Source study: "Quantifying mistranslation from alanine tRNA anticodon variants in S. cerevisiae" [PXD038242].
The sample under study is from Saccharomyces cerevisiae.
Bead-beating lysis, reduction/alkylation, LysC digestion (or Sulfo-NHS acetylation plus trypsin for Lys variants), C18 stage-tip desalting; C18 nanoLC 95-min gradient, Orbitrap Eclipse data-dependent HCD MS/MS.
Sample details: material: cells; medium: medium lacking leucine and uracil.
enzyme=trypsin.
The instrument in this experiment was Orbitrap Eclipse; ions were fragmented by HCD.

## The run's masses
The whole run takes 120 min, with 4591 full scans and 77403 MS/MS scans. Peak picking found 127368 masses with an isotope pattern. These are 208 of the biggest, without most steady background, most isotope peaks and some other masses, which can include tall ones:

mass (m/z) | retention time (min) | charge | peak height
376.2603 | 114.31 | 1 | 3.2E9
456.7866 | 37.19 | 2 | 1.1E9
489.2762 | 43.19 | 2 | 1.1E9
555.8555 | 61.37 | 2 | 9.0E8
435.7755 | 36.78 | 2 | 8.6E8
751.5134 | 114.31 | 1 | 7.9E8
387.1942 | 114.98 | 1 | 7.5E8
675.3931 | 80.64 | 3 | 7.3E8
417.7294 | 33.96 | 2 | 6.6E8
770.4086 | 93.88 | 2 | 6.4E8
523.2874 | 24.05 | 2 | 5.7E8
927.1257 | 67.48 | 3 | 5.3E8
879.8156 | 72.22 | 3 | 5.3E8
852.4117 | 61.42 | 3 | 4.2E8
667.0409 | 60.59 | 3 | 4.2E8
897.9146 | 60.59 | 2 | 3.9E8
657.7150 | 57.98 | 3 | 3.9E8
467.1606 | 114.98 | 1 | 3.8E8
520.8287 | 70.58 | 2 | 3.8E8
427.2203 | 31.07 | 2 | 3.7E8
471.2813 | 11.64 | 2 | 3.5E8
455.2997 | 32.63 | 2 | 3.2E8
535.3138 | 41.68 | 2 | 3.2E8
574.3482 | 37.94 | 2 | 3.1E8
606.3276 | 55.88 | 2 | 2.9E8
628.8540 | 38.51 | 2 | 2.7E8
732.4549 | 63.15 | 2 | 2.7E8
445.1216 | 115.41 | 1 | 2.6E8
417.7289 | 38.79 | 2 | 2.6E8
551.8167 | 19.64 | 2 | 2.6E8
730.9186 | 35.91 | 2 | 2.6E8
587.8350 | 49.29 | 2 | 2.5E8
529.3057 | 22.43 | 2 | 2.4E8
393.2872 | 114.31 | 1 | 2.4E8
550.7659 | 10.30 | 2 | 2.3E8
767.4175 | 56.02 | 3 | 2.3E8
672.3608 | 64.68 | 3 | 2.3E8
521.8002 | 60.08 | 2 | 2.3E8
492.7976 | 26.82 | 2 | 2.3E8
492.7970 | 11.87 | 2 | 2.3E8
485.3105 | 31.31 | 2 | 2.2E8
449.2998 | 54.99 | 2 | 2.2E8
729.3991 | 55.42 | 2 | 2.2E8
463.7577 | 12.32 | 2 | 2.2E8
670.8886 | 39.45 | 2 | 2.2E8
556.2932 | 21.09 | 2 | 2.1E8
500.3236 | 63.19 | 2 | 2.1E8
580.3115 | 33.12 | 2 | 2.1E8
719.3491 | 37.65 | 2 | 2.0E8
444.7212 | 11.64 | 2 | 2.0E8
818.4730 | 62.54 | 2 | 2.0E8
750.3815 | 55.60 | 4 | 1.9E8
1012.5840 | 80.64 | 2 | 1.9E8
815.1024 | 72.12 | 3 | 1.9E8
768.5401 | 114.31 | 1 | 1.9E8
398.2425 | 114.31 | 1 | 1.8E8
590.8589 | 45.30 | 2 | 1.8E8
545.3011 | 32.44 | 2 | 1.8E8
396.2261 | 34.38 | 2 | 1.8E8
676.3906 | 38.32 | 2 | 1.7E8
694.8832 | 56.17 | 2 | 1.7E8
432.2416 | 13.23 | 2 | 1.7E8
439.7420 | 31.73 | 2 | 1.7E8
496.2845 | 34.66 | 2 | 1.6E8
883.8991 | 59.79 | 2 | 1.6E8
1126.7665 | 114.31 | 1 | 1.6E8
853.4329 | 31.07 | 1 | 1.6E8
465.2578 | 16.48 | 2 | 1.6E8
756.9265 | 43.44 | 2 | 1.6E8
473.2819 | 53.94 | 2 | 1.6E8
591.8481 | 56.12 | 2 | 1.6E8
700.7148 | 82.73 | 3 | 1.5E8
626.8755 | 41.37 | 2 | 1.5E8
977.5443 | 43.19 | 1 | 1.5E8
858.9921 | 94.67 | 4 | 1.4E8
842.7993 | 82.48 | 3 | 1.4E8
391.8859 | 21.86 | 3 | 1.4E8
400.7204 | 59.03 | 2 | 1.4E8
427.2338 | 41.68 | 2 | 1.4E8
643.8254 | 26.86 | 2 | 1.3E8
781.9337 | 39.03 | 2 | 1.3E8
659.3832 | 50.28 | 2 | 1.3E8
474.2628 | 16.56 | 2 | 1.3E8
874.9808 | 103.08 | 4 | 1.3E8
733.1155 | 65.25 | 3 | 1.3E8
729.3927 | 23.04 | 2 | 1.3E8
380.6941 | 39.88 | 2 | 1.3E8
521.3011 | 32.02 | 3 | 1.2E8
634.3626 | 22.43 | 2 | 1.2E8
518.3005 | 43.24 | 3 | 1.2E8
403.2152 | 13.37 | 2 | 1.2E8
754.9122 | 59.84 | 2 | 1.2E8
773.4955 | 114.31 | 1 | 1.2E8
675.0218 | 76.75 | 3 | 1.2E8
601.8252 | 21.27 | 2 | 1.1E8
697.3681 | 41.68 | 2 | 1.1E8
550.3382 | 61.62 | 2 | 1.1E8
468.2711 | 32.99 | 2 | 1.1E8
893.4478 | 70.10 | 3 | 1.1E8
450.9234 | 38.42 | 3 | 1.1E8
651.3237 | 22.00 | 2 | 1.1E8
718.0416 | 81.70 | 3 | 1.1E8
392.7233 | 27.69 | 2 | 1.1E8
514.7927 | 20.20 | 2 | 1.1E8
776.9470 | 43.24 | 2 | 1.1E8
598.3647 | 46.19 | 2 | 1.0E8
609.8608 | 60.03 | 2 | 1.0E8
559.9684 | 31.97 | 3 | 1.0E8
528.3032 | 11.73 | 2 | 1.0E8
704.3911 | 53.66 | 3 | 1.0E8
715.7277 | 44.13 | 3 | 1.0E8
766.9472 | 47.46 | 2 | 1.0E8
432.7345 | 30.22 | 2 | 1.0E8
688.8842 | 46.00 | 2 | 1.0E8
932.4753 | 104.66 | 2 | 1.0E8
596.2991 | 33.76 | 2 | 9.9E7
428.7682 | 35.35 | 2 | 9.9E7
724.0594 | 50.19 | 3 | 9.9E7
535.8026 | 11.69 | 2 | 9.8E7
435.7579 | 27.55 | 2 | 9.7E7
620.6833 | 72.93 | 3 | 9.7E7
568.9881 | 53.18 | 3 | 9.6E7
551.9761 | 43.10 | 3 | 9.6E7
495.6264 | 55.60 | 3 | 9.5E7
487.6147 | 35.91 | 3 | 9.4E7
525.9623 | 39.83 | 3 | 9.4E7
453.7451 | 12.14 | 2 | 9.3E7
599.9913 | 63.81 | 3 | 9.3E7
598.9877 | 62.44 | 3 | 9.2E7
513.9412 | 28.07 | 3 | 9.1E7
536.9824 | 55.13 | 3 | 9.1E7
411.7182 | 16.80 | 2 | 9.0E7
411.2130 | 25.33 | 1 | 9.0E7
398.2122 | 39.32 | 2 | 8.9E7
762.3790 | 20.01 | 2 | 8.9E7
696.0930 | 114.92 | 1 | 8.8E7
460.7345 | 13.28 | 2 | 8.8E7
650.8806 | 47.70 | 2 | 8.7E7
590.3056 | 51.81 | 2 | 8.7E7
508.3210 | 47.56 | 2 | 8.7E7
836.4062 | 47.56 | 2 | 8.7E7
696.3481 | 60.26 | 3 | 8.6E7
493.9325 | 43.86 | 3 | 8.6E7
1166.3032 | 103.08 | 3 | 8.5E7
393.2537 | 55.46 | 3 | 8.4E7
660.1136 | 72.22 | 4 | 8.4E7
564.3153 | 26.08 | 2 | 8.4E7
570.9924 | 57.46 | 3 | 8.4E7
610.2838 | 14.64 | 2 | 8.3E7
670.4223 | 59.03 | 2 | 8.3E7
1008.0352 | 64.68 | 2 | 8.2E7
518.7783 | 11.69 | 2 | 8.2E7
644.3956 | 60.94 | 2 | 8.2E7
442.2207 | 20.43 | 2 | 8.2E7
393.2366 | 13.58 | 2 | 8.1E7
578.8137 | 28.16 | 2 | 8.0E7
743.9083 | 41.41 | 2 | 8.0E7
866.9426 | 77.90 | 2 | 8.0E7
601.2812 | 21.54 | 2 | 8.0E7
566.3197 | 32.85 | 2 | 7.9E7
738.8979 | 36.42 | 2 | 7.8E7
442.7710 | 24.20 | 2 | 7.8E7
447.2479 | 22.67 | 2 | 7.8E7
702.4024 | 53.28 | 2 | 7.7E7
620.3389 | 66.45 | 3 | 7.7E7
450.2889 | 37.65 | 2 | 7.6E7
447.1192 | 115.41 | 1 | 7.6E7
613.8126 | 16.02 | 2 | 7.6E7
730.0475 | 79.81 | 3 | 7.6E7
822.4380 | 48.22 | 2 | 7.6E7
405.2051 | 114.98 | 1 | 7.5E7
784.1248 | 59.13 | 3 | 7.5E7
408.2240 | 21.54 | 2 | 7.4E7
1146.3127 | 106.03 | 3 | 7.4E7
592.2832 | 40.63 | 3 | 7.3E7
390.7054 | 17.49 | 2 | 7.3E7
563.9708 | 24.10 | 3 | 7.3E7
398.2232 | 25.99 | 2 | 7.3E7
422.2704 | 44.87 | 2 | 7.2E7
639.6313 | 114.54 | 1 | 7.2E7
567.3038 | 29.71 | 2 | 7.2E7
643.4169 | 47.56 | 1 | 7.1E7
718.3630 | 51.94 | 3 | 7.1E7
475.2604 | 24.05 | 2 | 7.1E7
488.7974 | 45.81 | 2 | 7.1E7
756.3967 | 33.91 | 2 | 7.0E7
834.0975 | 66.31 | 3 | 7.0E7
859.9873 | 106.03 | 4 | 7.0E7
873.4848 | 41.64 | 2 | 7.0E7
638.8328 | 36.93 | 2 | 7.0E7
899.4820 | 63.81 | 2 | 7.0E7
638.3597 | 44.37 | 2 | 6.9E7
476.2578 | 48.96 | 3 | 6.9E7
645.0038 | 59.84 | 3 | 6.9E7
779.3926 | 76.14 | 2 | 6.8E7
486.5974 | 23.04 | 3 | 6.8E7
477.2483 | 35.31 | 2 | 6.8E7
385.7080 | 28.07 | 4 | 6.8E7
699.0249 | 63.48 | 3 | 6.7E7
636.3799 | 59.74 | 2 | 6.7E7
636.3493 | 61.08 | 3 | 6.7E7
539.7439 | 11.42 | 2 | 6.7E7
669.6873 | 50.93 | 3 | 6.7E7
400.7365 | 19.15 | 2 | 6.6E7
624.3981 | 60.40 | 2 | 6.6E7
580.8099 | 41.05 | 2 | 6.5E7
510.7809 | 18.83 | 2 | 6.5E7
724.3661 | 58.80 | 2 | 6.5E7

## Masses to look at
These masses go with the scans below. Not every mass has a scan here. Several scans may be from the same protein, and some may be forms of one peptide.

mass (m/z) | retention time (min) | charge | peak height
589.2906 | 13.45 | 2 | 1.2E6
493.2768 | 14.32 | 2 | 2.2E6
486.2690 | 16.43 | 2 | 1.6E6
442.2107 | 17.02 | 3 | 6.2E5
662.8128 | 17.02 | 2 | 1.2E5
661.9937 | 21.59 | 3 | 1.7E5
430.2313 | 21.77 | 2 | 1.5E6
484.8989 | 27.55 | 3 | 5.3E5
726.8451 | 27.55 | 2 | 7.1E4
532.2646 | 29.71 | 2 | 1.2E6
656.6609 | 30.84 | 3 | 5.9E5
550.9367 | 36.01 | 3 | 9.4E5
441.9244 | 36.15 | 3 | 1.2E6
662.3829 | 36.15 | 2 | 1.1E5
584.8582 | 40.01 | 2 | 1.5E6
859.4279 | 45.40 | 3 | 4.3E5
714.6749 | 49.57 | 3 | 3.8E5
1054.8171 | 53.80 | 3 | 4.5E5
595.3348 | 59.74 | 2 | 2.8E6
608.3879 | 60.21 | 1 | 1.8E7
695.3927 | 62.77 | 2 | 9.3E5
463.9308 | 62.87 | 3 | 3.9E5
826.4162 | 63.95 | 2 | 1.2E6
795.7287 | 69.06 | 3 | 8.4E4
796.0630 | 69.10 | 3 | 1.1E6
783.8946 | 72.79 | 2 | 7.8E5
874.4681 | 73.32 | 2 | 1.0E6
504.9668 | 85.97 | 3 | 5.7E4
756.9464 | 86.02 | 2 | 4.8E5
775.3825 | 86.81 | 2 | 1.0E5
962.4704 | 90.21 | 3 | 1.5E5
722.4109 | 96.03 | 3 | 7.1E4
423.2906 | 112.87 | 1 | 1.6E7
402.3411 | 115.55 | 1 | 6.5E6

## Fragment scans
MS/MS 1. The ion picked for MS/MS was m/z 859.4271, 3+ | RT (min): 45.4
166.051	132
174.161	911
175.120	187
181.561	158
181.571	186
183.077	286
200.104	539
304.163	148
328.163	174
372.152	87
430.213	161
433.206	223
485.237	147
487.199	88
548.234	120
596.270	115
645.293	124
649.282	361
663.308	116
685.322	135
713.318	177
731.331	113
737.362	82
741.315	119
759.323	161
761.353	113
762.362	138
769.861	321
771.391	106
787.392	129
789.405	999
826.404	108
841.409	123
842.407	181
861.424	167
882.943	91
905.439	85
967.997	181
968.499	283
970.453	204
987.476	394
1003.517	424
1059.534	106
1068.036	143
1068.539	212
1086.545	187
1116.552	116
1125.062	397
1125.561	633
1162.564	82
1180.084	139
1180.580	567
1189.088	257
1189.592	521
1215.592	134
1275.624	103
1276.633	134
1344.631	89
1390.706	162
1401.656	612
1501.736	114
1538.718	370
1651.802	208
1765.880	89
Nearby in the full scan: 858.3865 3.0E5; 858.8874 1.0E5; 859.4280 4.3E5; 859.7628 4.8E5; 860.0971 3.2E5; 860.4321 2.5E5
Identified fragments: 175.12 [y1], 183.08 [b2-NH3], 200.10 [b2], 304.16 [y2], 328.16 [b3], 372.15 [internal-QNE], 430.21 [y7^2], 433.21 [y3], 485.24 [y8-H2O^2], 548.23 [y4], 649.28 [y5], 737.36 [b13-NH3^2], 761.35 [y13-NH3^2], 762.36 [y6], 769.86 [y13^2], 826.40 [y14^2], 841.41 [y7-H2O], 882.94 [y15^2], 968.00 [y16^2], 968.50 [y16^2 13C], 970.45 [y8-NH3], 987.48 [y8], 1003.52 [y17^2], 1059.53 [y18-NH3^2], 1068.04 [y18^2], 1068.54 [y9-H2O], 1086.55 [y9], 1116.55 [y19-NH3^2], 1125.06 [y19^2], 1125.56 [y19^2 13C], 1180.08 [y20-H2O^2], 1180.58 [y20-NH3^2], 1189.09 [y20^2], 1189.59 [y20^2 13C], 1215.59 [y10], 1344.63 [y11], 1401.66 [y12], 1538.72 [y13], 1651.80 [y14]
Possible identities: {"AQQNEAK(ac)ILHGEEVQPITDEER": 0.99}
Source protein: Nuclear protein STH1/NPS1 (STH1, P32597)

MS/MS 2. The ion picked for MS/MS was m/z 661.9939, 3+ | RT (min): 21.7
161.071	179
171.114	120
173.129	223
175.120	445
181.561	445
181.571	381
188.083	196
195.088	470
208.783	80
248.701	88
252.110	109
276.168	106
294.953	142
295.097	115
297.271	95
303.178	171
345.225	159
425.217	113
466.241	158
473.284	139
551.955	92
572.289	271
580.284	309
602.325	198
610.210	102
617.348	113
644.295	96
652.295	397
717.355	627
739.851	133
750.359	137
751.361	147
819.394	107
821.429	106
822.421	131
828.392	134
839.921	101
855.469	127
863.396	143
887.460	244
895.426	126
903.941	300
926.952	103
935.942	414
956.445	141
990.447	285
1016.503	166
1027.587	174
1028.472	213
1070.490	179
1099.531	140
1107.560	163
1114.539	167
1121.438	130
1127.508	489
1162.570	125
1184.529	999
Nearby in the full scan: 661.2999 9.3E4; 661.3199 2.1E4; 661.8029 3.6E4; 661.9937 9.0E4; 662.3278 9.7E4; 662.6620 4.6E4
Identified fragments: 171.11 [b2], 175.12 [y1], 345.23 [y2], 473.28 [y3], 602.33 [y4], 717.36 [y5], 819.39 [y12-H2O^2], 821.43 [b8], 828.39 [y12^2], 863.40 [y13-NH3^2], 887.46 [y6], 903.94 [y15-CH4SO^2], 935.94 [y15^2], 1016.50 [y7]
Possible identities: {"LGASLHNQM(ox)EK(ac)DEQK(ac)R": 0.90}
Source protein: Nuclear protein STH1/NPS1 (STH1, P32597)

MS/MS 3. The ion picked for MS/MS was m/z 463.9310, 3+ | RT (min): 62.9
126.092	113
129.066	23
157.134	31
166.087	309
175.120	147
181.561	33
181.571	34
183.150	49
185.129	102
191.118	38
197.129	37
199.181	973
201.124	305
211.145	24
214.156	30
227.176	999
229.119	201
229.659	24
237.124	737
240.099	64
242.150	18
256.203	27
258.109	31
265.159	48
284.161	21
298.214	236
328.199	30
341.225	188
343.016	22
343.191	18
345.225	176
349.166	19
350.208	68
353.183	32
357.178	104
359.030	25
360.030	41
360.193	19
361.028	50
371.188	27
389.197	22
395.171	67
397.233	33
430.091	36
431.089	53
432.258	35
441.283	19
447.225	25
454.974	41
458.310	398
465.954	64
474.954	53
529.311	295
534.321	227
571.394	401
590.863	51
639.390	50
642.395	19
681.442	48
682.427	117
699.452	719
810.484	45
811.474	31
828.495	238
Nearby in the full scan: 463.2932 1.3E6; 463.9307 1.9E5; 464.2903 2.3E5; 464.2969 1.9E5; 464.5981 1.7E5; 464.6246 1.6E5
Identified fragments: 126.09 [immonium K(ac)-NH3], 175.12 [y1], 265.16 [y4^2], 284.16 [b3-H2O], 328.20 [y2-NH3], 345.23 [y2], 432.26 [y3], 529.31 [y4], 642.40 [y5]
Possible identities: {"TSIFEK(ac)LPSK(ac)R": 0.40}
Source protein: Nuclear protein STH1/NPS1 (STH1, P32597), if the peptide is right

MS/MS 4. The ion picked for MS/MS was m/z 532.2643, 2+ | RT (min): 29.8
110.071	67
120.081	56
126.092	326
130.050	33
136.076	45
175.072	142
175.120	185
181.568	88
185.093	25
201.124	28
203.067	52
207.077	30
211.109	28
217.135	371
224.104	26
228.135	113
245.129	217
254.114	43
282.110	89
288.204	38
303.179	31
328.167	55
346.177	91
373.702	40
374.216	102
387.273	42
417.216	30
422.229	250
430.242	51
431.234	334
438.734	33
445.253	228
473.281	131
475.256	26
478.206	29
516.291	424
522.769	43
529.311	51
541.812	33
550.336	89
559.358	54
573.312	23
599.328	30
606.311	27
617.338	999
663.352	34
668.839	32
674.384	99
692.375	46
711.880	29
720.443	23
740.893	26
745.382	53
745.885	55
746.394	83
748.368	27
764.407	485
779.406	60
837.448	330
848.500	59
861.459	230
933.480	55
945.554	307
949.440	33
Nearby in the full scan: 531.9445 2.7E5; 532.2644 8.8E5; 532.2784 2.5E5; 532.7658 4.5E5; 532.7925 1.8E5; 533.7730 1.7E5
Identified fragments: 120.08 [immonium F], 175.07 [a2], 175.12 [y1], 185.09 [internal-SP], 203.07 [b2], 217.14 [internal-PF-CO], 245.13 [internal-PF], 282.11 [b3-H2O], 303.18 [y2], 328.17 [internal-PFT-H2O], 346.18 [internal-PFT], 373.70 [y7-H2O^2], 374.22 [y3], 417.22 [internal-PFTA], 422.23 [y8-H2O^2], 431.23 [y8^2], 445.25 [y4], 516.29 [y5], 599.33 [y6-H2O], 617.34 [y6], 746.39 [y7-H2O], 764.41 [y7], 861.46 [y8]
Possible identities: {"DSPFTAAAQR": 0.99}
Source protein: Nuclear protein STH1/NPS1 (STH1, P32597)

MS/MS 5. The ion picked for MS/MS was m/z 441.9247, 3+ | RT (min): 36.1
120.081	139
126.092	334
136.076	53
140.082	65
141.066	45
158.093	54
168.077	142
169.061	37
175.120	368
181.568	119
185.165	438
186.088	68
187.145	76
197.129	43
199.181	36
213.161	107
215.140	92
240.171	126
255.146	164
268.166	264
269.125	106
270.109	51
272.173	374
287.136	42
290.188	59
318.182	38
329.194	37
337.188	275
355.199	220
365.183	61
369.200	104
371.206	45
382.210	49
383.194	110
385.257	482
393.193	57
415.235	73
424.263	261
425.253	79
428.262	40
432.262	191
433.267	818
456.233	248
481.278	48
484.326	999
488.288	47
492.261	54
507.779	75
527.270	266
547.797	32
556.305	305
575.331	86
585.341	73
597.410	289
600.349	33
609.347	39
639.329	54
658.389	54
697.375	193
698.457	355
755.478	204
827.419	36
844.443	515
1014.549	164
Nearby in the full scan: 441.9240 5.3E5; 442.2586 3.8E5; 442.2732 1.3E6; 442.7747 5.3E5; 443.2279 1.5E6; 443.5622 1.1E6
Identified fragments: 120.08 [immonium F], 126.09 [immonium K(ac)-NH3], 158.09 [y1-NH3], 175.12 [y1], 185.17 [a2], 213.16 [b2], 369.20 [y3], 371.21 [y9^3], 415.24 [internal-PK(ac)F], 456.23 [y4], 488.29 [internal-K(ac)FK(ac)], 507.78 [y8^2], 527.27 [y5], 547.80 [y9-NH3^2], 556.31 [y9^2], 575.33 [b10^2], 585.34 [internal-PK(ac)FK(ac)], 697.38 [y6], 827.42 [y7-NH3], 844.44 [y7], 1014.55 [y8]
Possible identities: {"VLPK(ac)FK(ac)ASGHR": 0.90}
Source protein: Nuclear protein STH1/NPS1 (STH1, P32597)

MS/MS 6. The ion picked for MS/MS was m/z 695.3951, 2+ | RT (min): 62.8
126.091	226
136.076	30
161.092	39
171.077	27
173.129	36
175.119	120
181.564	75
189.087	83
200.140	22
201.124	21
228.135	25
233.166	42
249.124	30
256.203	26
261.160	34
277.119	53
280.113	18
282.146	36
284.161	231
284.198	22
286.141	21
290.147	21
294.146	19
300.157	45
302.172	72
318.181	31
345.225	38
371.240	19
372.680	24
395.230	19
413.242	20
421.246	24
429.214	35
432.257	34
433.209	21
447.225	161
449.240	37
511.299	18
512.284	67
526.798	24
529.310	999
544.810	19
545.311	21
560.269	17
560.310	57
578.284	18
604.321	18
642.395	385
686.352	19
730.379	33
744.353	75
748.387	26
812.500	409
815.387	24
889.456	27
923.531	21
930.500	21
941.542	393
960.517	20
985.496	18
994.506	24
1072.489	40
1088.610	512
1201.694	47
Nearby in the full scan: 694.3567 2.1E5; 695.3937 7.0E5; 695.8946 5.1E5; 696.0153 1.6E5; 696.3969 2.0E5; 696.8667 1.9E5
Identified fragments: 126.09 [immonium K(ac)-NH3], 161.09 [a2], 171.08 [b2-H2O], 173.13 [internal-SI-CO], 175.12 [y1], 189.09 [b2], 201.12 [internal-SI], 233.17 [internal-IF-CO], 249.12 [internal-FE-CO], 256.20 [internal-K(ac)L-CO], 261.16 [internal-IF], 277.12 [internal-FE], 282.15 [internal-EK(ac)-H2O], 284.16 [b3-H2O], 284.20 [internal-K(ac)L], 300.16 [internal-EK(ac)], 302.17 [b3], 345.23 [y2], 395.23 [internal-EK(ac)L-H2O], 413.24 [internal-EK(ac)L], 421.25 [a4], 429.21 [internal-FEK(ac)-H2O], 432.26 [y3], 447.23 [internal-FEK(ac)], 449.24 [b4], 511.30 [y4-H2O], 512.28 [y4-NH3], 529.31 [y4], 544.81 [y8^2], 545.31 [y8^2 13C], 560.27 [b5-H2O], 560.31 [internal-IFEK(ac)], 578.28 [b5], 642.40 [y5], 730.38 [b6-H2O], 748.39 [b6], 812.50 [y6], 923.53 [y7-H2O], 941.54 [y7], 1088.61 [y8], 1201.69 [y9]
Possible identities: {"TSIFEK(ac)LPSK(ac)R": 0.90}
Source protein: Nuclear protein STH1/NPS1 (STH1, P32597)

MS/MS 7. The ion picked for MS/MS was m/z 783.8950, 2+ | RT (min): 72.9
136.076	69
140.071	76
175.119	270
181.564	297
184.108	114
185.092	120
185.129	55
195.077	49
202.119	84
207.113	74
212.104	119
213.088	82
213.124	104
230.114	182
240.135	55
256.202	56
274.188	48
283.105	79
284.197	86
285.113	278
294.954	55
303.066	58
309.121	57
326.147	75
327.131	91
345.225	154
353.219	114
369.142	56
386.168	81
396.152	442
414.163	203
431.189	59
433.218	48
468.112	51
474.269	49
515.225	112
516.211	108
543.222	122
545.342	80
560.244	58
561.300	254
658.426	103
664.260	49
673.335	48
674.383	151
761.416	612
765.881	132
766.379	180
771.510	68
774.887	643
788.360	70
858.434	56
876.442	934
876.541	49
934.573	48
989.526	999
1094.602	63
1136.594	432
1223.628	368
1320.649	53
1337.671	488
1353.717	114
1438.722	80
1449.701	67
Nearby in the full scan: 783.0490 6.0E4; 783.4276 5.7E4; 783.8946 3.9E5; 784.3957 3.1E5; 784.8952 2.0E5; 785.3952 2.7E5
Identified fragments: 175.12 [y1], 202.12 [a2], 212.10 [b2-H2O], 213.09 [b2-NH3], 230.11 [b2], 274.19 [y2], 326.15 [b3-H2O], 327.13 [b3-NH3], 345.23 [y3], 414.16 [b4-NH3], 431.19 [b4], 474.27 [y4], 560.24 [b5-H2O], 561.30 [y5], 673.34 [b6-H2O], 674.38 [y6], 761.42 [y7], 774.89 [precursor-H2O^2], 788.36 [b7-H2O], 858.43 [y8-H2O], 876.44 [y8], 989.53 [y9], 1136.59 [y10], 1223.63 [y11], 1320.65 [y12-NH3], 1337.67 [y12], 1438.72 [y13]
Possible identities: {"QTNSFLDSLSEAVR": 0.99}
Source protein: Nuclear protein STH1/NPS1 (STH1, P32597)

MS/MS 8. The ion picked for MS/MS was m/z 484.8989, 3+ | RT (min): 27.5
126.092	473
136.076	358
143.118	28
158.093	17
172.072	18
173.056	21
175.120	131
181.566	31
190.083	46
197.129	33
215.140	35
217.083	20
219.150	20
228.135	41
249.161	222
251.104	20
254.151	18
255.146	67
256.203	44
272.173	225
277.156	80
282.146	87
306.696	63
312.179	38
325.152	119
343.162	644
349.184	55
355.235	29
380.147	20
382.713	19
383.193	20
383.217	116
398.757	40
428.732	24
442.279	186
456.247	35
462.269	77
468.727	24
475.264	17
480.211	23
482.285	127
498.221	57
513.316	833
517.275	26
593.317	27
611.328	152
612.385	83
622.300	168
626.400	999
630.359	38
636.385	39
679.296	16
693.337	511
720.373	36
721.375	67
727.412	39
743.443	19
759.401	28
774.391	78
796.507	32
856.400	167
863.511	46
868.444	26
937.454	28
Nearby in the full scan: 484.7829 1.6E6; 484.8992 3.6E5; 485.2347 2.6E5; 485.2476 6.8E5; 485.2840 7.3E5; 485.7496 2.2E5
Identified fragments: 126.09 [immonium K(ac)-NH3], 136.08 [immonium Y], 143.12 [immonium K(ac)], 158.09 [y1-NH3], 175.12 [y1], 282.15 [b2-H2O], 312.18 [y2], 383.19 [b3-H2O], 383.22 [y3], 482.29 [y4], 498.22 [b4-H2O], 593.32 [y5-H2O], 611.33 [y5], 679.30 [b5], 774.39 [y6], 937.45 [y7]
Possible identities: {"EK(ac)TDYYEVAHR": 0.99}
Source protein: Nuclear protein STH1/NPS1 (STH1, P32597)

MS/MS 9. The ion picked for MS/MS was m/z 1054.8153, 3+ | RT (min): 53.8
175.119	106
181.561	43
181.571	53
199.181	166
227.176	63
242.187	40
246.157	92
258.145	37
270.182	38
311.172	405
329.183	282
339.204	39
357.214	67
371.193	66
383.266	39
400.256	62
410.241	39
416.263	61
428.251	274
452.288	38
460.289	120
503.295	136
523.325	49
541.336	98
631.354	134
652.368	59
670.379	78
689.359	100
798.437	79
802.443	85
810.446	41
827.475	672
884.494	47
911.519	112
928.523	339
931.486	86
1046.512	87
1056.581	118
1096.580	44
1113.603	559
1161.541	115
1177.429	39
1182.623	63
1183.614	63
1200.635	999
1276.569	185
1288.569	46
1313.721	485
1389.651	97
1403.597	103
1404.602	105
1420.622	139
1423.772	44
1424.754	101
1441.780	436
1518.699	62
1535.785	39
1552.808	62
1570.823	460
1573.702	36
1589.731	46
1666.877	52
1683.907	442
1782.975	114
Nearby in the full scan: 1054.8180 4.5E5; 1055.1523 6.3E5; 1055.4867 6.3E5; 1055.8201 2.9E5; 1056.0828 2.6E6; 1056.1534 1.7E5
Identified fragments: 175.12 [y1], 199.18 [a2], 227.18 [b2], 246.16 [y2], 460.29 [y4], 689.36 [y6], 802.44 [y7], 931.49 [y8], 1046.51 [y9], 1161.54 [y10], 1276.57 [y11], 1288.57 [b11], 1389.65 [y12], 1403.60 [b12], 1404.60 [b12 13C], 1518.70 [y13], 1573.70 [b13], 1589.73 [y14]
Possible identities: {"LIESETNRDDDDK(ac)AELDDDELNDTLAR": 0.99}
Source protein: Nuclear protein STH1/NPS1 (STH1, P32597)

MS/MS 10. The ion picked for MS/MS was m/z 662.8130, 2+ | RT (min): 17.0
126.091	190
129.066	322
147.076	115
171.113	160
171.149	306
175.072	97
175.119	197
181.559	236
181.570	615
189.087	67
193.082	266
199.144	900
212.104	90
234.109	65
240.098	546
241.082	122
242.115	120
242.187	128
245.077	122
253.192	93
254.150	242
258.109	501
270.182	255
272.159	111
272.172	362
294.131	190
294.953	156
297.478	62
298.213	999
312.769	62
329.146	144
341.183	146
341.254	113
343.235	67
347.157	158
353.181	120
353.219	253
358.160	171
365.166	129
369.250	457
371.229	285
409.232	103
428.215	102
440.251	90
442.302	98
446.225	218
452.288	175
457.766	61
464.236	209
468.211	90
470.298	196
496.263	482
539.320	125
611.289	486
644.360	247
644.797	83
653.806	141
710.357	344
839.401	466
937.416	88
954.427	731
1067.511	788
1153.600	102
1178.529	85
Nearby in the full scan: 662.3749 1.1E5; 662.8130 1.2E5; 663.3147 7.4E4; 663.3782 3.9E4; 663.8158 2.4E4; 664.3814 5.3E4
Identified fragments: 175.12 [y1], 240.10 [b2-H2O], 241.08 [b2-NH3], 258.11 [b2], 272.17 [y2], 353.18 [b3-H2O], 358.16 [internal-LDE], 409.23 [y3], 468.21 [b4-H2O], 496.26 [y4], 611.29 [y5], 653.81 [precursor-H2O^2], 710.36 [y6], 839.40 [y7], 954.43 [y8], 1067.51 [y9]
Possible identities: {"EQLDEVDSHPR": 0.99}
Source protein: Nuclear protein STH1/NPS1 (STH1, P32597)

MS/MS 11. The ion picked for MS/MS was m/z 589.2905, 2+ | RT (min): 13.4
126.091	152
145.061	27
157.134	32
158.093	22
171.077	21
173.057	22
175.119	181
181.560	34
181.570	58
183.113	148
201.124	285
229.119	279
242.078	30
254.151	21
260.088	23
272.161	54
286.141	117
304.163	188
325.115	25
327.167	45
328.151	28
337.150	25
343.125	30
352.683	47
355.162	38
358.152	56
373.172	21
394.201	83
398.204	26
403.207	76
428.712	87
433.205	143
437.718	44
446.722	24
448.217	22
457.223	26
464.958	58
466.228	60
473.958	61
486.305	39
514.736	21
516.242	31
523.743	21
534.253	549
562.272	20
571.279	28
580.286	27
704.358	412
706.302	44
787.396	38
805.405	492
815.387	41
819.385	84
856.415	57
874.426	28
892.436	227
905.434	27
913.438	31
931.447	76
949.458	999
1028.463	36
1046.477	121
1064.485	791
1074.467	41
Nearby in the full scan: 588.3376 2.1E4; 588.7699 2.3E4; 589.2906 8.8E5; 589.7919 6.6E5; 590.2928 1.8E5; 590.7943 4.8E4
Identified fragments: 126.09 [immonium K(ac)-NH3], 145.06 [internal-GS], 158.09 [y1-NH3], 173.06 [internal-DG], 175.12 [y1], 201.12 [a2], 229.12 [b2], 242.08 [internal-DGS-H2O], 254.15 [internal-TK(ac)-H2O], 260.09 [internal-DGS], 272.16 [internal-TK(ac)], 286.14 [b3], 304.16 [y2], 352.68 [y5^2], 355.16 [b4-H2O], 373.17 [b4], 394.20 [y6-H2O^2], 403.21 [y6^2], 433.21 [y3], 446.72 [y7^2], 466.23 [y8-H2O^2], 516.24 [y4-H2O], 523.74 [y9-H2O^2], 534.25 [y4], 580.29 [precursor-H2O^2], 704.36 [y5], 787.40 [y6-H2O], 805.41 [y6], 856.42 [b8-H2O], 874.43 [b8], 892.44 [y7], 931.45 [y8-H2O], 949.46 [y8], 1046.48 [y9-H2O], 1064.49 [y9]
Possible identities: {"LDGSTK(ac)TEER": 0.99}
Source protein: Nuclear protein STH1/NPS1 (STH1, P32597)

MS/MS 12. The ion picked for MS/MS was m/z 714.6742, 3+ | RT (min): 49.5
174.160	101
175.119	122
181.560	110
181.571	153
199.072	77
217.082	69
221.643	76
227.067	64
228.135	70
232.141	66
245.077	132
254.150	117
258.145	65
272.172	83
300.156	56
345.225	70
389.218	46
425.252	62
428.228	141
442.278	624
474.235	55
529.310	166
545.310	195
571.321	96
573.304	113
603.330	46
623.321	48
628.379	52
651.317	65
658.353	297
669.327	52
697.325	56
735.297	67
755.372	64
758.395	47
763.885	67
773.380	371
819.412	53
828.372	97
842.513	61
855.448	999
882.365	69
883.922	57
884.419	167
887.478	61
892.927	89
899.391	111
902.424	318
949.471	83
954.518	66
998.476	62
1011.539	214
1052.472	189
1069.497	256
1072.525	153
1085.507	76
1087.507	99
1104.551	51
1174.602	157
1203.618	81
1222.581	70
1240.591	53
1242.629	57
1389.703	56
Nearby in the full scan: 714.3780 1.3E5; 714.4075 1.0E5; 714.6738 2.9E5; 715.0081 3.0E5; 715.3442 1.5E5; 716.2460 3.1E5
Identified fragments: 175.12 [y1], 217.08 [a2], 221.64 [y4^2], 227.07 [b2-H2O], 232.14 [y2], 245.08 [b2], 300.16 [internal-K(ac)E], 345.23 [y3], 425.25 [y4-NH3], 442.28 [y4], 571.32 [y5], 658.35 [y6], 735.30 [b6-H2O], 755.37 [y7-H2O], 763.89 [y12^2], 773.38 [y7], 882.37 [b7-H2O], 883.92 [y14-H2O^2], 884.42 [y8-H2O], 892.93 [y14^2], 899.39 [b14^2], 902.42 [y8], 949.47 [y15^2], 998.48 [y16-NH3^2], 1052.47 [b8-H2O], 1072.53 [y9], 1222.58 [b9-H2O], 1240.59 [b9], 1242.63 [y10], 1389.70 [y11]
Possible identities: {"EDIEEHFK(ac)K(ac)EDSEPLGR": 0.90}
Source protein: Nuclear protein STH1/NPS1 (STH1, P32597)

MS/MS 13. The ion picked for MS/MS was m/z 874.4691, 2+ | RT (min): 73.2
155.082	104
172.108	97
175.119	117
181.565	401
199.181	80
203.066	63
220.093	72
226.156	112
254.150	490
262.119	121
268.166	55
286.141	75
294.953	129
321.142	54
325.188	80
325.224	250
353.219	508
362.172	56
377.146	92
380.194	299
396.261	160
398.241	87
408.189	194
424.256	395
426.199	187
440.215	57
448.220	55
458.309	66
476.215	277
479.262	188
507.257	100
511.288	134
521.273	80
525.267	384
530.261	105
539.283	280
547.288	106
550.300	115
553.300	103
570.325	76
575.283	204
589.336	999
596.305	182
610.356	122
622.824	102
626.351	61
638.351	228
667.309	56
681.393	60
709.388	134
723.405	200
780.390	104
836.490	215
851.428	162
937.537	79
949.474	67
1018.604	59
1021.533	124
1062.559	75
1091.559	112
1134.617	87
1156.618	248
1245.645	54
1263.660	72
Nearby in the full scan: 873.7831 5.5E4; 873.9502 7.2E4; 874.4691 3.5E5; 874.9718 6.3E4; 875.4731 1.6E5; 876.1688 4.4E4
Identified fragments: 175.12 [y1], 596.31 [b5-H2O], 667.31 [y5], 709.39 [b6-H2O], 780.39 [y6], 851.43 [y7], 1021.53 [y8], 1134.62 [y9], 1245.65 [y10-H2O], 1263.66 [y10]
Possible identities: {"ENKLEIK(ac)AIEDTFR": 0.90}
Source protein: Nuclear protein STH1/NPS1 (STH1, P32597)

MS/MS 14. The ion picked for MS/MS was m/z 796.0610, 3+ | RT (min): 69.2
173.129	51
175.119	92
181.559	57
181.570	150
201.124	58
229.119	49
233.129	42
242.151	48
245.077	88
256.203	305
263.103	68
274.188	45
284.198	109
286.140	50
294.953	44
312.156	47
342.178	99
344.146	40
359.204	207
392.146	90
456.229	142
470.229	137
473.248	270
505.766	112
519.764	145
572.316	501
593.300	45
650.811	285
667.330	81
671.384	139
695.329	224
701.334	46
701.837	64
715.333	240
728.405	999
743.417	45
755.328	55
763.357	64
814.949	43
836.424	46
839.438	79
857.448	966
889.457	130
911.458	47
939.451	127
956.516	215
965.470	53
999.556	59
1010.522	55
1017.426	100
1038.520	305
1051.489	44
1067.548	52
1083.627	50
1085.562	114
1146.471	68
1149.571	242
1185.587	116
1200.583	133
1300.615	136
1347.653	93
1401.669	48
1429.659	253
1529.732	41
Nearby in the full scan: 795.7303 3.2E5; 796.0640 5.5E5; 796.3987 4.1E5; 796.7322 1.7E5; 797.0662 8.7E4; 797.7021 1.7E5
Identified fragments: 175.12 [y1], 201.12 [internal-EV-CO], 229.12 [internal-EV], 245.08 [internal-DE], 256.20 [a2], 263.10 [internal-FD], 284.20 [b2], 286.14 [internal-VEG], 342.18 [y3-NH3], 344.15 [internal-DEV], 359.20 [y3], 392.15 [internal-FDE], 470.23 [b7^2], 473.25 [y4], 519.76 [b8^2], 572.32 [y5], 593.30 [b9^2], 650.81 [b10^2], 671.38 [y6], 695.33 [b5], 701.33 [y18^3], 715.33 [b11^2], 728.41 [y7], 839.44 [y8-H2O], 857.45 [y8], 911.46 [a7], 939.45 [b7], 956.52 [y9], 1010.52 [a8], 1038.52 [b8], 1051.49 [y18^2], 1067.55 [y10-H2O], 1085.56 [y10], 1185.59 [b9], 1200.58 [y11], 1300.62 [b10], 1347.65 [y12], 1401.67 [a11], 1429.66 [b11]
Possible identities: {"K(ac)IC(cam)NHPFVFDEVEGVVNPSR as its M+1 isotope": 0.99}
Source protein: Nuclear protein STH1/NPS1 (STH1, P32597)

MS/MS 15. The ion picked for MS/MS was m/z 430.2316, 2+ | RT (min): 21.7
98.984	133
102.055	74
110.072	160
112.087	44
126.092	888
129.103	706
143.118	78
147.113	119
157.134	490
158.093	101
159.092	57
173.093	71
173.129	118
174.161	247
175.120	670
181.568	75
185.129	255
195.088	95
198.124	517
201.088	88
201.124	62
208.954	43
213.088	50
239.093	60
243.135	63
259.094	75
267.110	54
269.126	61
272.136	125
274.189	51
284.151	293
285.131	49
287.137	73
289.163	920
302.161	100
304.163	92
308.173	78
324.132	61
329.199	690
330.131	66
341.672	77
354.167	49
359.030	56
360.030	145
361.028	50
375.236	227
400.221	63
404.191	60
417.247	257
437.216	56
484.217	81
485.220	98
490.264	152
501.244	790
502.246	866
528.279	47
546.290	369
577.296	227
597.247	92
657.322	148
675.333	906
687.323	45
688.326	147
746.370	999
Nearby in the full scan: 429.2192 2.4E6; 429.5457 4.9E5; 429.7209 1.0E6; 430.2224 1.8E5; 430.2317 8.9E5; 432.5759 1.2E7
Identified fragments: 102.06 [immonium E], 112.09 [immonium R-NH3], 157.13 [a2], 158.09 [y1-NH3], 175.12 [y1], 185.13 [b2], 287.14 [y2-NH3], 304.16 [y2], 330.13 [internal-AEE], 400.22 [y3-NH3], 417.25 [y3], 528.28 [y4-H2O], 546.29 [y4], 657.32 [y5-H2O], 675.33 [y5], 746.37 [y6]
Possible identities: {"LAEELER": 0.99}
Source protein: Nuclear protein STH1/NPS1 (STH1, P32597)
Likely also present: LGHEC(cam)LSDTVR, 3+, precursor 429.55. Ions: 274.19 [y2], 308.17 [b3], 375.24 [y3], 437.22 [b4], 490.26 [y4], 577.30 [y5], 597.25 [b5]

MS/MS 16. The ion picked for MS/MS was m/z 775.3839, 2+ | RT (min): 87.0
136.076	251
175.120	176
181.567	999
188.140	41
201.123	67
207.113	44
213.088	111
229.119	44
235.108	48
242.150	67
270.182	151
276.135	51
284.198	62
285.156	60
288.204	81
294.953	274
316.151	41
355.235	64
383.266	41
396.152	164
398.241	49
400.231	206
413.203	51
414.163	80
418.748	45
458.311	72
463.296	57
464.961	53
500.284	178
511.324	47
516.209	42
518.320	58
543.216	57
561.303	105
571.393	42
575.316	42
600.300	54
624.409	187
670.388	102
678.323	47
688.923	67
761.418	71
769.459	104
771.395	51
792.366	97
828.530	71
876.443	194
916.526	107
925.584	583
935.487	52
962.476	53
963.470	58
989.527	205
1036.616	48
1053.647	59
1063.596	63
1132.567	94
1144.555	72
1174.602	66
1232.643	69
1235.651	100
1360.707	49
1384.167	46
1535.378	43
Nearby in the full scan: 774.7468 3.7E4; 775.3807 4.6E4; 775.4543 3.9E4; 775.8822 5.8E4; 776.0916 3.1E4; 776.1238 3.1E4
Compared with scan 7, this peptide measures about 17.02 Da lighter. Recurring here: that scan's y1, y5, y7, y8 and y9. Shifted by that mass: that scan's b2 to 213.09, b4 to 414.16.
Identified fragments: 175.12 [y1], 213.09 [b2], 396.15 [b4-H2O], 414.16 [b4], 543.22 [b5-H2O], 561.30 [y5], 761.42 [y7], 876.44 [y8], 989.53 [y9]
Possible identities: {"(pyro)-QTNSFLDSLSEAVR": 0.99}
Source protein: Nuclear protein STH1/NPS1 (STH1, P32597)

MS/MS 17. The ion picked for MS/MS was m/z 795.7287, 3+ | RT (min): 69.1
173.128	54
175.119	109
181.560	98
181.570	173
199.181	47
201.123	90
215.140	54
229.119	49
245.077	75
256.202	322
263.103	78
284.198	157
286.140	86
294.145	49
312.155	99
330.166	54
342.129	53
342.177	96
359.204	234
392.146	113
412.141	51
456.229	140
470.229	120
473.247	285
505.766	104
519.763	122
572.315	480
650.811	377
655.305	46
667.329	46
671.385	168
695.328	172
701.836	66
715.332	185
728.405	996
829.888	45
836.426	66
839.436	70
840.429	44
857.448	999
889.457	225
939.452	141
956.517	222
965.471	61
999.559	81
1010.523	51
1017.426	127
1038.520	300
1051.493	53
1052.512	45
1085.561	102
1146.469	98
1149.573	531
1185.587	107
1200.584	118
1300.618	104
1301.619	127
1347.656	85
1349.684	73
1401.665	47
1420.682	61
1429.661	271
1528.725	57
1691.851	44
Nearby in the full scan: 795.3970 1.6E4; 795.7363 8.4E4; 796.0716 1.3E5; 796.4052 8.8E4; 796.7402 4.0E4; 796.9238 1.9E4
Identified fragments: 175.12 [y1], 201.12 [internal-EV-CO], 229.12 [internal-EV], 245.08 [internal-DE], 256.20 [a2], 263.10 [internal-FD], 284.20 [b2], 286.14 [internal-VEG], 342.18 [y3-NH3], 359.20 [y3], 392.15 [internal-FDE], 412.14 [internal-C(cam)NH], 470.23 [b7^2], 473.25 [y4], 519.76 [b8^2], 572.32 [y5], 650.81 [b10^2], 671.39 [y6], 695.33 [b5], 715.33 [b11^2], 728.41 [y7], 839.44 [y8-H2O], 840.43 [y8-NH3], 857.45 [y8], 939.45 [b7], 956.52 [y9], 1010.52 [a8], 1038.52 [b8], 1051.49 [y18^2], 1085.56 [y10], 1185.59 [b9], 1200.58 [y11], 1300.62 [b10], 1301.62 [b10 13C], 1347.66 [y12], 1401.67 [a11], 1429.66 [b11], 1528.73 [b12]
Possible identities: {"K(ac)IC(cam)NHPFVFDEVEGVVNPSR": 0.95}
Source protein: Nuclear protein STH1/NPS1 (STH1, P32597)

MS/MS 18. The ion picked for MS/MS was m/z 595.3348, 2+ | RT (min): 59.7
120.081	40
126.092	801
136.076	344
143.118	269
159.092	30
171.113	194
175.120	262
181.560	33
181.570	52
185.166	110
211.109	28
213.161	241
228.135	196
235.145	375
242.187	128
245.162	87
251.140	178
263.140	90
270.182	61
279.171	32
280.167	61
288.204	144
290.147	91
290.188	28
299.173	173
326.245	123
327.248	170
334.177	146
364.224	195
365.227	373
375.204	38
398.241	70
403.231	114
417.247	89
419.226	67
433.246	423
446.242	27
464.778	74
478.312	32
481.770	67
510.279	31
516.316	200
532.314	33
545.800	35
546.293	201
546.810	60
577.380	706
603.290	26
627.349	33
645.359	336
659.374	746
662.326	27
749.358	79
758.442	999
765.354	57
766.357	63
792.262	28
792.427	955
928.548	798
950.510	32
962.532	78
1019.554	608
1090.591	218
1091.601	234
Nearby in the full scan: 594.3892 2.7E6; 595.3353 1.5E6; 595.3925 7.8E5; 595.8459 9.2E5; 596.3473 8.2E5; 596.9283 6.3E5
Identified fragments: 120.08 [immonium F], 126.09 [immonium K(ac)-NH3], 143.12 [a2], 171.11 [b2], 175.12 [y1], 228.14 [b3], 290.15 [y2], 299.17 [internal-AGK(ac)], 375.20 [internal-GK(ac)F], 398.24 [b4], 403.23 [y3], 446.24 [internal-AGK(ac)F], 481.77 [y7^2], 510.28 [y8^2], 516.32 [y4], 545.80 [y9^2], 627.35 [y5-H2O], 645.36 [y5], 792.43 [y6], 962.53 [y7], 1019.55 [y8], 1090.59 [y9], 1091.60 [y9 13C]
Possible identities: {"VAGK(ac)FELLDR": 0.99}
Source protein: Nuclear protein STH1/NPS1 (STH1, P32597) (or a close relative)

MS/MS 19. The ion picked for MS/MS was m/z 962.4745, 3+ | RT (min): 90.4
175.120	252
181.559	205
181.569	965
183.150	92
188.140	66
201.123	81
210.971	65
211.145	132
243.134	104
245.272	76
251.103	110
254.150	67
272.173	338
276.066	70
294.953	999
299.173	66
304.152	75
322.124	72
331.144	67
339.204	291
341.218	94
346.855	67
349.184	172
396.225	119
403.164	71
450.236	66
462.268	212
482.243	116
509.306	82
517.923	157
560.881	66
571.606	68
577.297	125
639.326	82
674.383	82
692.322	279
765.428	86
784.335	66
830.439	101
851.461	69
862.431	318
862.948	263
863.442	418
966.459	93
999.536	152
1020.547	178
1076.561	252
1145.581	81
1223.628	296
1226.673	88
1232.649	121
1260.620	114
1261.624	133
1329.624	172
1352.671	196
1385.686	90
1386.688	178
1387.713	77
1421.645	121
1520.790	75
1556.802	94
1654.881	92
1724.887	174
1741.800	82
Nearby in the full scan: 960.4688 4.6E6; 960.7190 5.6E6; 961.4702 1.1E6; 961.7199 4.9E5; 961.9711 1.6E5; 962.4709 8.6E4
Identified fragments: 175.12 [y1], 183.15 [a2], 211.15 [b2], 299.17 [internal-ANL], 349.18 [y3], 396.23 [b4], 403.16 [internal-C(cam)LE], 462.27 [y4], 482.24 [y8^2], 509.31 [b5], 577.30 [y5], 692.32 [y6], 830.44 [b8], 862.43 [y7], 1076.56 [y9], 1145.58 [b11], 1223.63 [y10], 1260.62 [b12], 1261.62 [b12 13C], 1329.62 [y23-NH3^2], 1352.67 [y11]
Possible identities: {"LPANLGTYSLDDC(cam)LEFITK(ac)DDLSSR": 0.99}
Source protein: Nuclear protein STH1/NPS1 (STH1, P32597)

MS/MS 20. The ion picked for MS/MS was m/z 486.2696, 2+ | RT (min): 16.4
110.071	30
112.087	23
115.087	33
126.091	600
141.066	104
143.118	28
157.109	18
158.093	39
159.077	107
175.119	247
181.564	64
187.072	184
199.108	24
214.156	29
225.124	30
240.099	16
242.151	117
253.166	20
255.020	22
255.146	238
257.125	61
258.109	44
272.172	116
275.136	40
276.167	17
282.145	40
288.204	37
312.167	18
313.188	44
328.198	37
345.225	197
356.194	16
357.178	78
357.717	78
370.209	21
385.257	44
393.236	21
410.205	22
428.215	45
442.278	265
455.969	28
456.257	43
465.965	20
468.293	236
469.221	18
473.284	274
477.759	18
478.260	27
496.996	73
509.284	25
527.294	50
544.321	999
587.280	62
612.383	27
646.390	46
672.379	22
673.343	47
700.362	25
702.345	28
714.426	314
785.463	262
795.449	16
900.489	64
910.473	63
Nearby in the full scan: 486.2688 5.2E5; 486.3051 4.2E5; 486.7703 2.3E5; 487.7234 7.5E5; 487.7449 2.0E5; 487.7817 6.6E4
Identified fragments: 112.09 [immonium R-NH3], 126.09 [immonium K(ac)-NH3], 143.12 [immonium K(ac)], 157.11 [y1-H2O], 158.09 [y1-NH3], 159.08 [a2], 175.12 [y1], 187.07 [b2], 214.16 [internal-AK(ac)-CO], 240.10 [b3-H2O], 242.15 [internal-AK(ac)], 257.13 [internal-AQG], 258.11 [b3], 288.20 [y2], 313.19 [internal-AK(ac)A], 328.20 [y3-NH3], 345.23 [y3], 357.18 [internal-DAK(ac)], 357.72 [y6^2], 370.21 [internal-K(ac)AQ], 393.24 [y7^2], 410.21 [b4-H2O], 428.22 [b4], 456.26 [y4-NH3], 473.28 [y4], 477.76 [precursor-NH3^2], 527.29 [y5-NH3], 544.32 [y5], 714.43 [y6], 785.46 [y7], 900.49 [y8]
Possible identities: {"ADAK(ac)AQGLR": 0.99}
Source protein: Nuclear protein STH1/NPS1 (STH1, P32597)

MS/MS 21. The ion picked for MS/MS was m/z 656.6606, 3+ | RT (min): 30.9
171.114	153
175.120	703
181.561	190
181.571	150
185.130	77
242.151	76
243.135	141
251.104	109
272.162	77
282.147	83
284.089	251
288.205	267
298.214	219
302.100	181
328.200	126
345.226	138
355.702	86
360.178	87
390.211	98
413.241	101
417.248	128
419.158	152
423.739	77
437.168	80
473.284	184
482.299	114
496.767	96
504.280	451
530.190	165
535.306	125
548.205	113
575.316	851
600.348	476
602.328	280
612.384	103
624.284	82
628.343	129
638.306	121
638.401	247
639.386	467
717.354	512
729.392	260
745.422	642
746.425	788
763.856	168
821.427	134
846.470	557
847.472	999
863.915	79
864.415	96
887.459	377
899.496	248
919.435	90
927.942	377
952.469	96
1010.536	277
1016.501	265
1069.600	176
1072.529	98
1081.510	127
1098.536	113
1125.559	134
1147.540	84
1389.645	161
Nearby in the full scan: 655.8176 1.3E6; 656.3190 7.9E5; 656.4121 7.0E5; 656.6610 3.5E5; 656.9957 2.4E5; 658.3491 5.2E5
Relative to scan 2, this peptide measures about 16.00 Da lighter. The peaks in common include that scan's b8, y1, y2, y3, y4, y5, y6 and y7. Moved by the same mass, divided by the ion's charge: that scan's y15^2 to 927.94.
Identified fragments: 171.11 [b2], 175.12 [y1], 242.15 [b3], 272.16 [internal-ASL], 328.20 [y2-NH3], 345.23 [y2], 473.28 [y3], 602.33 [y4], 638.31 [y9^2], 717.35 [y5], 763.86 [y11^2], 821.43 [b8], 863.92 [y13^2], 864.42 [y13^2 13C], 887.46 [y6], 919.44 [y15-NH3^2], 927.94 [y15^2], 952.47 [b9], 1016.50 [y7], 1081.51 [b10], 1147.54 [y8], 1389.65 [y10]
Possible identities: {"LGASLHNQMEK(ac)DEQK(ac)R": 0.90}
Source protein: Nuclear protein STH1/NPS1 (STH1, P32597)

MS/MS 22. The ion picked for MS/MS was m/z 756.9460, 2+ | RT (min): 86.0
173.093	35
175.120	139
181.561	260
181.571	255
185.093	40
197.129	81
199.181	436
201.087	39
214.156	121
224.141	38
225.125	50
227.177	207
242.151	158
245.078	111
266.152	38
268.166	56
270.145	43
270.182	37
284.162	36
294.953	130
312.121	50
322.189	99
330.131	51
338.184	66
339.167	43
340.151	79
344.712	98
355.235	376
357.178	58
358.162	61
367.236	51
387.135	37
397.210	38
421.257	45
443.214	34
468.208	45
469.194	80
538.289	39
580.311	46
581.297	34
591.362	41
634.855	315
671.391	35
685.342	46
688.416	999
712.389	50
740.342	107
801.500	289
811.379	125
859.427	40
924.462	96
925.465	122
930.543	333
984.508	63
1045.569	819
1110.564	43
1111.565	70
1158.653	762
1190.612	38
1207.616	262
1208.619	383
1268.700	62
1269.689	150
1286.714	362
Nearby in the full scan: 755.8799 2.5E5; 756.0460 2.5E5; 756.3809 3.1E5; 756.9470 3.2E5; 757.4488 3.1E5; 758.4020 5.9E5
Identified fragments: 175.12 [y1], 199.18 [a2], 214.16 [internal-IQ-CO], 227.18 [b2], 242.15 [internal-IQ], 245.08 [internal-DE], 268.17 [internal-PK(ac)], 270.18 [internal-K(ac)V], 322.19 [y2], 340.15 [internal-LDE-H2O], 355.24 [b3], 357.18 [internal-QLD], 358.16 [internal-LDE], 367.24 [internal-PK(ac)V], 421.26 [y3], 591.36 [y4], 634.86 [y10-H2O^2], 671.39 [y5-NH3], 688.42 [y5], 712.39 [b6], 801.50 [y6], 930.54 [y7], 1045.57 [y8], 1158.65 [y9], 1268.70 [y10-H2O], 1269.69 [y10-NH3], 1286.71 [y10]
Possible identities: {"LIQLDELPK(ac)VFR": 0.99}
Source protein: Nuclear protein STH1/NPS1 (STH1, P32597)
Likely also present: EAELLEQM(ox)VPSVLAC(cam)LEYR, 3+, precursor 756.05. Ions: 201.09 [b2], 330.13 [b3], 338.18 [y2], 443.21 [b4], 580.31 [y4], 685.34 [b6], 740.34 [y5], 811.38 [y6], 924.46 [y7], 1110.56 [y9], 1207.62 [y10]

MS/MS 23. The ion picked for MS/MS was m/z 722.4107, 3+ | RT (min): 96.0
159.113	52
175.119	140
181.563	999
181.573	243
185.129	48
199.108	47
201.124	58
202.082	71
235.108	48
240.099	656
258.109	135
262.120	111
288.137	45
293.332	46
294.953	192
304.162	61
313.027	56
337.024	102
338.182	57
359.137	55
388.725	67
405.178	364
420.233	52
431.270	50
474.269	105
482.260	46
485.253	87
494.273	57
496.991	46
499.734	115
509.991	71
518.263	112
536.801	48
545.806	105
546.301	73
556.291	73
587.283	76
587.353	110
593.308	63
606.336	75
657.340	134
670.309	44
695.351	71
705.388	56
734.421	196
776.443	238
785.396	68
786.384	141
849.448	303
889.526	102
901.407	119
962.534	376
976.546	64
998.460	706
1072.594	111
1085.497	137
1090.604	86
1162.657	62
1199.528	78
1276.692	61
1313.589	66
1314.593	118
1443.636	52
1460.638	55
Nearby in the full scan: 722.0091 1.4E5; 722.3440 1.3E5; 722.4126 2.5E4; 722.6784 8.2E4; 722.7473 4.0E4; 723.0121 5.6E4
Identified fragments: 175.12 [y1], 304.16 [y2], 388.73 [b6^2], 474.27 [y3], 536.80 [b9-H2O^2], 545.81 [b9^2], 587.35 [y4], 606.34 [b5], 734.42 [y5], 776.44 [b6], 849.45 [y6], 889.53 [b7], 962.53 [y7], 1072.59 [b9-H2O], 1090.60 [b9], 1162.66 [y9], 1276.69 [y10]
Possible identities: {"NLHLQK(ac)INSIIDFIK(ac)ER": 0.90}
Source protein: Nuclear protein STH1/NPS1 (STH1, P32597)

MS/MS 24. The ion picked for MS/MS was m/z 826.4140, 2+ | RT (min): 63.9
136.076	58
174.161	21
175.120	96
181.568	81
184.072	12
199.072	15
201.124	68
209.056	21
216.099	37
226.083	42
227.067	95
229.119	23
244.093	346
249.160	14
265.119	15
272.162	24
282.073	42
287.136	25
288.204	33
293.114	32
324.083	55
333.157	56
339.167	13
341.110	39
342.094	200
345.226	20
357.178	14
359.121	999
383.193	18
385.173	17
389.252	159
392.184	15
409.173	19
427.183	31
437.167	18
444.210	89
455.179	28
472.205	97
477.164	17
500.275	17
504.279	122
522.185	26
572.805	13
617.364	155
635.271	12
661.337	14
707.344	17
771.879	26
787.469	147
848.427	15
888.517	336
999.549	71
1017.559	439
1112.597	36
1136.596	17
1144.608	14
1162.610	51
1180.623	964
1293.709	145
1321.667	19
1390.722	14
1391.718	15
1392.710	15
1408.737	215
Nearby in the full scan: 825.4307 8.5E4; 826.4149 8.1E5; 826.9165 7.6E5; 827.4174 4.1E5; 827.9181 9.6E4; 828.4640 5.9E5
Identified fragments: 136.08 [immonium Y], 175.12 [y1], 201.12 [internal-DI-CO], 216.10 [a2], 226.08 [b2-H2O], 227.07 [b2-NH3], 229.12 [internal-DI], 244.09 [b2], 265.12 [internal-YE-CO], 272.16 [internal-TK(ac)], 288.20 [y2], 293.11 [internal-YE], 341.11 [b3-H2O], 342.09 [b3-NH3], 357.18 [internal-QDI], 359.12 [b3], 389.25 [y3], 392.18 [internal-DIY], 444.21 [a4], 455.18 [b4-NH3], 472.21 [b4], 500.28 [y8-H2O^2], 504.28 [y4], 617.36 [y5], 635.27 [b5], 787.47 [y6], 888.52 [y7], 999.55 [y8-H2O], 1017.56 [y8], 1162.61 [y9-H2O], 1180.62 [y9], 1293.71 [y10], 1390.72 [y11-H2O], 1391.72 [y11-NH3], 1392.71 [y11-NH3 13C], 1408.74 [y11]
Possible identities: {"DQDIYETK(ac)LDTLR": 0.99}
Source protein: Nuclear protein STH1/NPS1 (STH1, P32597)

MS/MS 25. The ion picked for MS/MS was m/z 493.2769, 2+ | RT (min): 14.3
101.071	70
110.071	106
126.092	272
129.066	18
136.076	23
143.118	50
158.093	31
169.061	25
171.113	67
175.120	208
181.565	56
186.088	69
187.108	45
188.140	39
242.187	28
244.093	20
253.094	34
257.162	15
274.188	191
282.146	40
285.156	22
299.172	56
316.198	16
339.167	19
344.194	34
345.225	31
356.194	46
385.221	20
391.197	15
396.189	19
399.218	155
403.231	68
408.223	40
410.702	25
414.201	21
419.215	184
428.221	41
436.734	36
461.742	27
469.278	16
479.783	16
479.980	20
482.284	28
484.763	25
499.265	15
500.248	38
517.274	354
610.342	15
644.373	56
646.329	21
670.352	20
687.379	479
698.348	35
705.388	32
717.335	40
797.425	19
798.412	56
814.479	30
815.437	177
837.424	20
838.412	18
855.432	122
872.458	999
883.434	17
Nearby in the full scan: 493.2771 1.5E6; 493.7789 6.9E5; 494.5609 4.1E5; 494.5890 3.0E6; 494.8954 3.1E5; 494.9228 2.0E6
Identified fragments: 101.07 [immonium Q], 126.09 [immonium K(ac)-NH3], 143.12 [a2], 158.09 [y1-NH3], 171.11 [b2], 175.12 [y1], 186.09 [internal-GQ], 244.09 [internal-NE], 257.16 [y2-NH3], 274.19 [y2], 282.15 [b3-NH3], 285.16 [internal-K(ac)N], 299.17 [b3], 344.19 [y5^2], 356.19 [internal-GQK(ac)], 385.22 [y3-H2O], 396.19 [internal-K(ac)NE-H2O], 399.22 [y6-H2O^2], 403.23 [y3], 408.22 [y6^2], 414.20 [internal-K(ac)NE], 428.22 [y7-NH3^2], 436.73 [y7^2], 469.28 [b4], 484.76 [precursor-NH3^2], 499.27 [y4-H2O], 500.25 [y4-NH3], 517.27 [y4], 670.35 [y5-NH3], 687.38 [y5], 797.43 [y6-H2O], 798.41 [y6-NH3], 815.44 [y6], 855.43 [y7-NH3], 872.46 [y7]
Possible identities: {"IGQK(ac)NEVR": 0.99}
Source protein: Nuclear protein STH1/NPS1 (STH1, P32597) (or a close relative)

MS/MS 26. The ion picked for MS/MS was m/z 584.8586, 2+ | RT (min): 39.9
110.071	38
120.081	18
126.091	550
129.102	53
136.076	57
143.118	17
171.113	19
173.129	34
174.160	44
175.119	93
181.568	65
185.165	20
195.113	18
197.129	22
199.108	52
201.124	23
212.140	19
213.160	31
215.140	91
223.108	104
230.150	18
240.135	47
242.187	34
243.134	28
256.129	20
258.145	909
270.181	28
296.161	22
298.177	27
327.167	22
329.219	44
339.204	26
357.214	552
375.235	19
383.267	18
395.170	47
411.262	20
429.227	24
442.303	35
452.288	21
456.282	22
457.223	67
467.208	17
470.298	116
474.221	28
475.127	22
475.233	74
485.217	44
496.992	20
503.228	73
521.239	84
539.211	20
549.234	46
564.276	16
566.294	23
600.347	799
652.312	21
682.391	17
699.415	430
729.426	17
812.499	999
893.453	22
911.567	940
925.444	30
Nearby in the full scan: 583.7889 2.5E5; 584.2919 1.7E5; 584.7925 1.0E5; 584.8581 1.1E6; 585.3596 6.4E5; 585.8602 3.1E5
Identified fragments: 126.09 [immonium K(ac)-NH3], 143.12 [immonium K(ac)], 173.13 [internal-TV-CO], 175.12 [y1], 185.17 [internal-VI-CO], 197.13 [internal-VP], 201.12 [internal-TV], 213.16 [internal-VI], 230.15 [a2], 240.14 [b2-H2O], 242.19 [internal-K(ac)V-CO], 258.15 [b2], 270.18 [internal-K(ac)V], 327.17 [internal-PQT], 329.22 [a3], 339.20 [b3-H2O], 357.21 [b3], 375.24 [y3], 383.27 [internal-K(ac)VI], 442.30 [a4], 452.29 [b4-H2O], 470.30 [b4], 600.35 [y5], 682.39 [y6-NH3], 699.42 [y6], 812.50 [y7], 911.57 [y8]
Possible identities: {"SK(ac)VIVPQTVR": 0.99}
Source protein: Nuclear protein STH1/NPS1 (STH1, P32597)

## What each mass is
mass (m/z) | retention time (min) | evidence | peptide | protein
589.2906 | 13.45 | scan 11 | LDGSTK(ac)TEER | STH1
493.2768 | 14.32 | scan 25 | IGQK(ac)NEVR | STH1 (or a close relative)
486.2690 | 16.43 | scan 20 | ADAK(ac)AQGLR | STH1
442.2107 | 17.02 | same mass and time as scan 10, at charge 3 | EQLDEVDSHPR | STH1
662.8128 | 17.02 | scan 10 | EQLDEVDSHPR | STH1
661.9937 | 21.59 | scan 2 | LGASLHNQM(ox)EK(ac)DEQK(ac)R | STH1
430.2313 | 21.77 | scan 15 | LAEELER | STH1
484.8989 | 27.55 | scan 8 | EK(ac)TDYYEVAHR | STH1
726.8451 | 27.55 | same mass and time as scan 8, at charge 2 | EK(ac)TDYYEVAHR | STH1
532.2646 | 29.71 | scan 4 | DSPFTAAAQR | STH1
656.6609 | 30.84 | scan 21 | LGASLHNQMEK(ac)DEQK(ac)R | STH1
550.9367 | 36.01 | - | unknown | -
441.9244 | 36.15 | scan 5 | VLPK(ac)FK(ac)ASGHR | STH1
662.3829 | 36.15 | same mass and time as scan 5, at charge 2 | VLPK(ac)FK(ac)ASGHR | STH1
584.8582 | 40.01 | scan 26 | SK(ac)VIVPQTVR | STH1
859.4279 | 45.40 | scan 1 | AQQNEAK(ac)ILHGEEVQPITDEER | STH1
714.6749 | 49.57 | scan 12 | EDIEEHFK(ac)K(ac)EDSEPLGR | STH1
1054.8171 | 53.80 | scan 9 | LIESETNRDDDDK(ac)AELDDDELNDTLAR | STH1
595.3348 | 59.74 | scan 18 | VAGK(ac)FELLDR | STH1 (or a close relative)
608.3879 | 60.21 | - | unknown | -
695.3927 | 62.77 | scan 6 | TSIFEK(ac)LPSK(ac)R | STH1
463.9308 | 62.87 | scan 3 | TSIFEK(ac)LPSK(ac)R (only a guess) | STH1, if the peptide is right
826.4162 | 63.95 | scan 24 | DQDIYETK(ac)LDTLR | STH1
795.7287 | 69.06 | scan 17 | K(ac)IC(cam)NHPFVFDEVEGVVNPSR | STH1
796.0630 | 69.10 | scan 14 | K(ac)IC(cam)NHPFVFDEVEGVVNPSR as its M+1 isotope | STH1
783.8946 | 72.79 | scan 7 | QTNSFLDSLSEAVR | STH1
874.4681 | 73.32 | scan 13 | ENKLEIK(ac)AIEDTFR | STH1
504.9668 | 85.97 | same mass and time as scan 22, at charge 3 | LIQLDELPK(ac)VFR | STH1
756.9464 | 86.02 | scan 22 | LIQLDELPK(ac)VFR | STH1
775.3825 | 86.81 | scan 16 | (pyro)-QTNSFLDSLSEAVR | STH1
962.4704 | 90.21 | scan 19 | LPANLGTYSLDDC(cam)LEFITK(ac)DDLSSR | STH1
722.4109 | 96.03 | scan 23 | NLHLQK(ac)INSIIDFIK(ac)ER | STH1
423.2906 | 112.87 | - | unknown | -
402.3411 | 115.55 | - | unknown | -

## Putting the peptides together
- Scans 1, 2, 4, 5, 6, 7, 8, 9, 10, 11, 12, 13, 14, 15, 16, 17, 18, 19, 20, 21, 22, 23, 24, 25 and 26: 22 peptides of Nuclear protein STH1/NPS1 (STH1, P32597). These scans cover residues 71-84, 89-101, 209-233, 278-287, 293-309, 321-337, 354-369, 407-453, 761-780, 789-809, 837-846, 904-911, 961-987, 1008-1016, 1022-1050 and 1264-1285 of its 1359 residues. 2 of the peptides could also come from a close relative. Scan 3 may belong here too.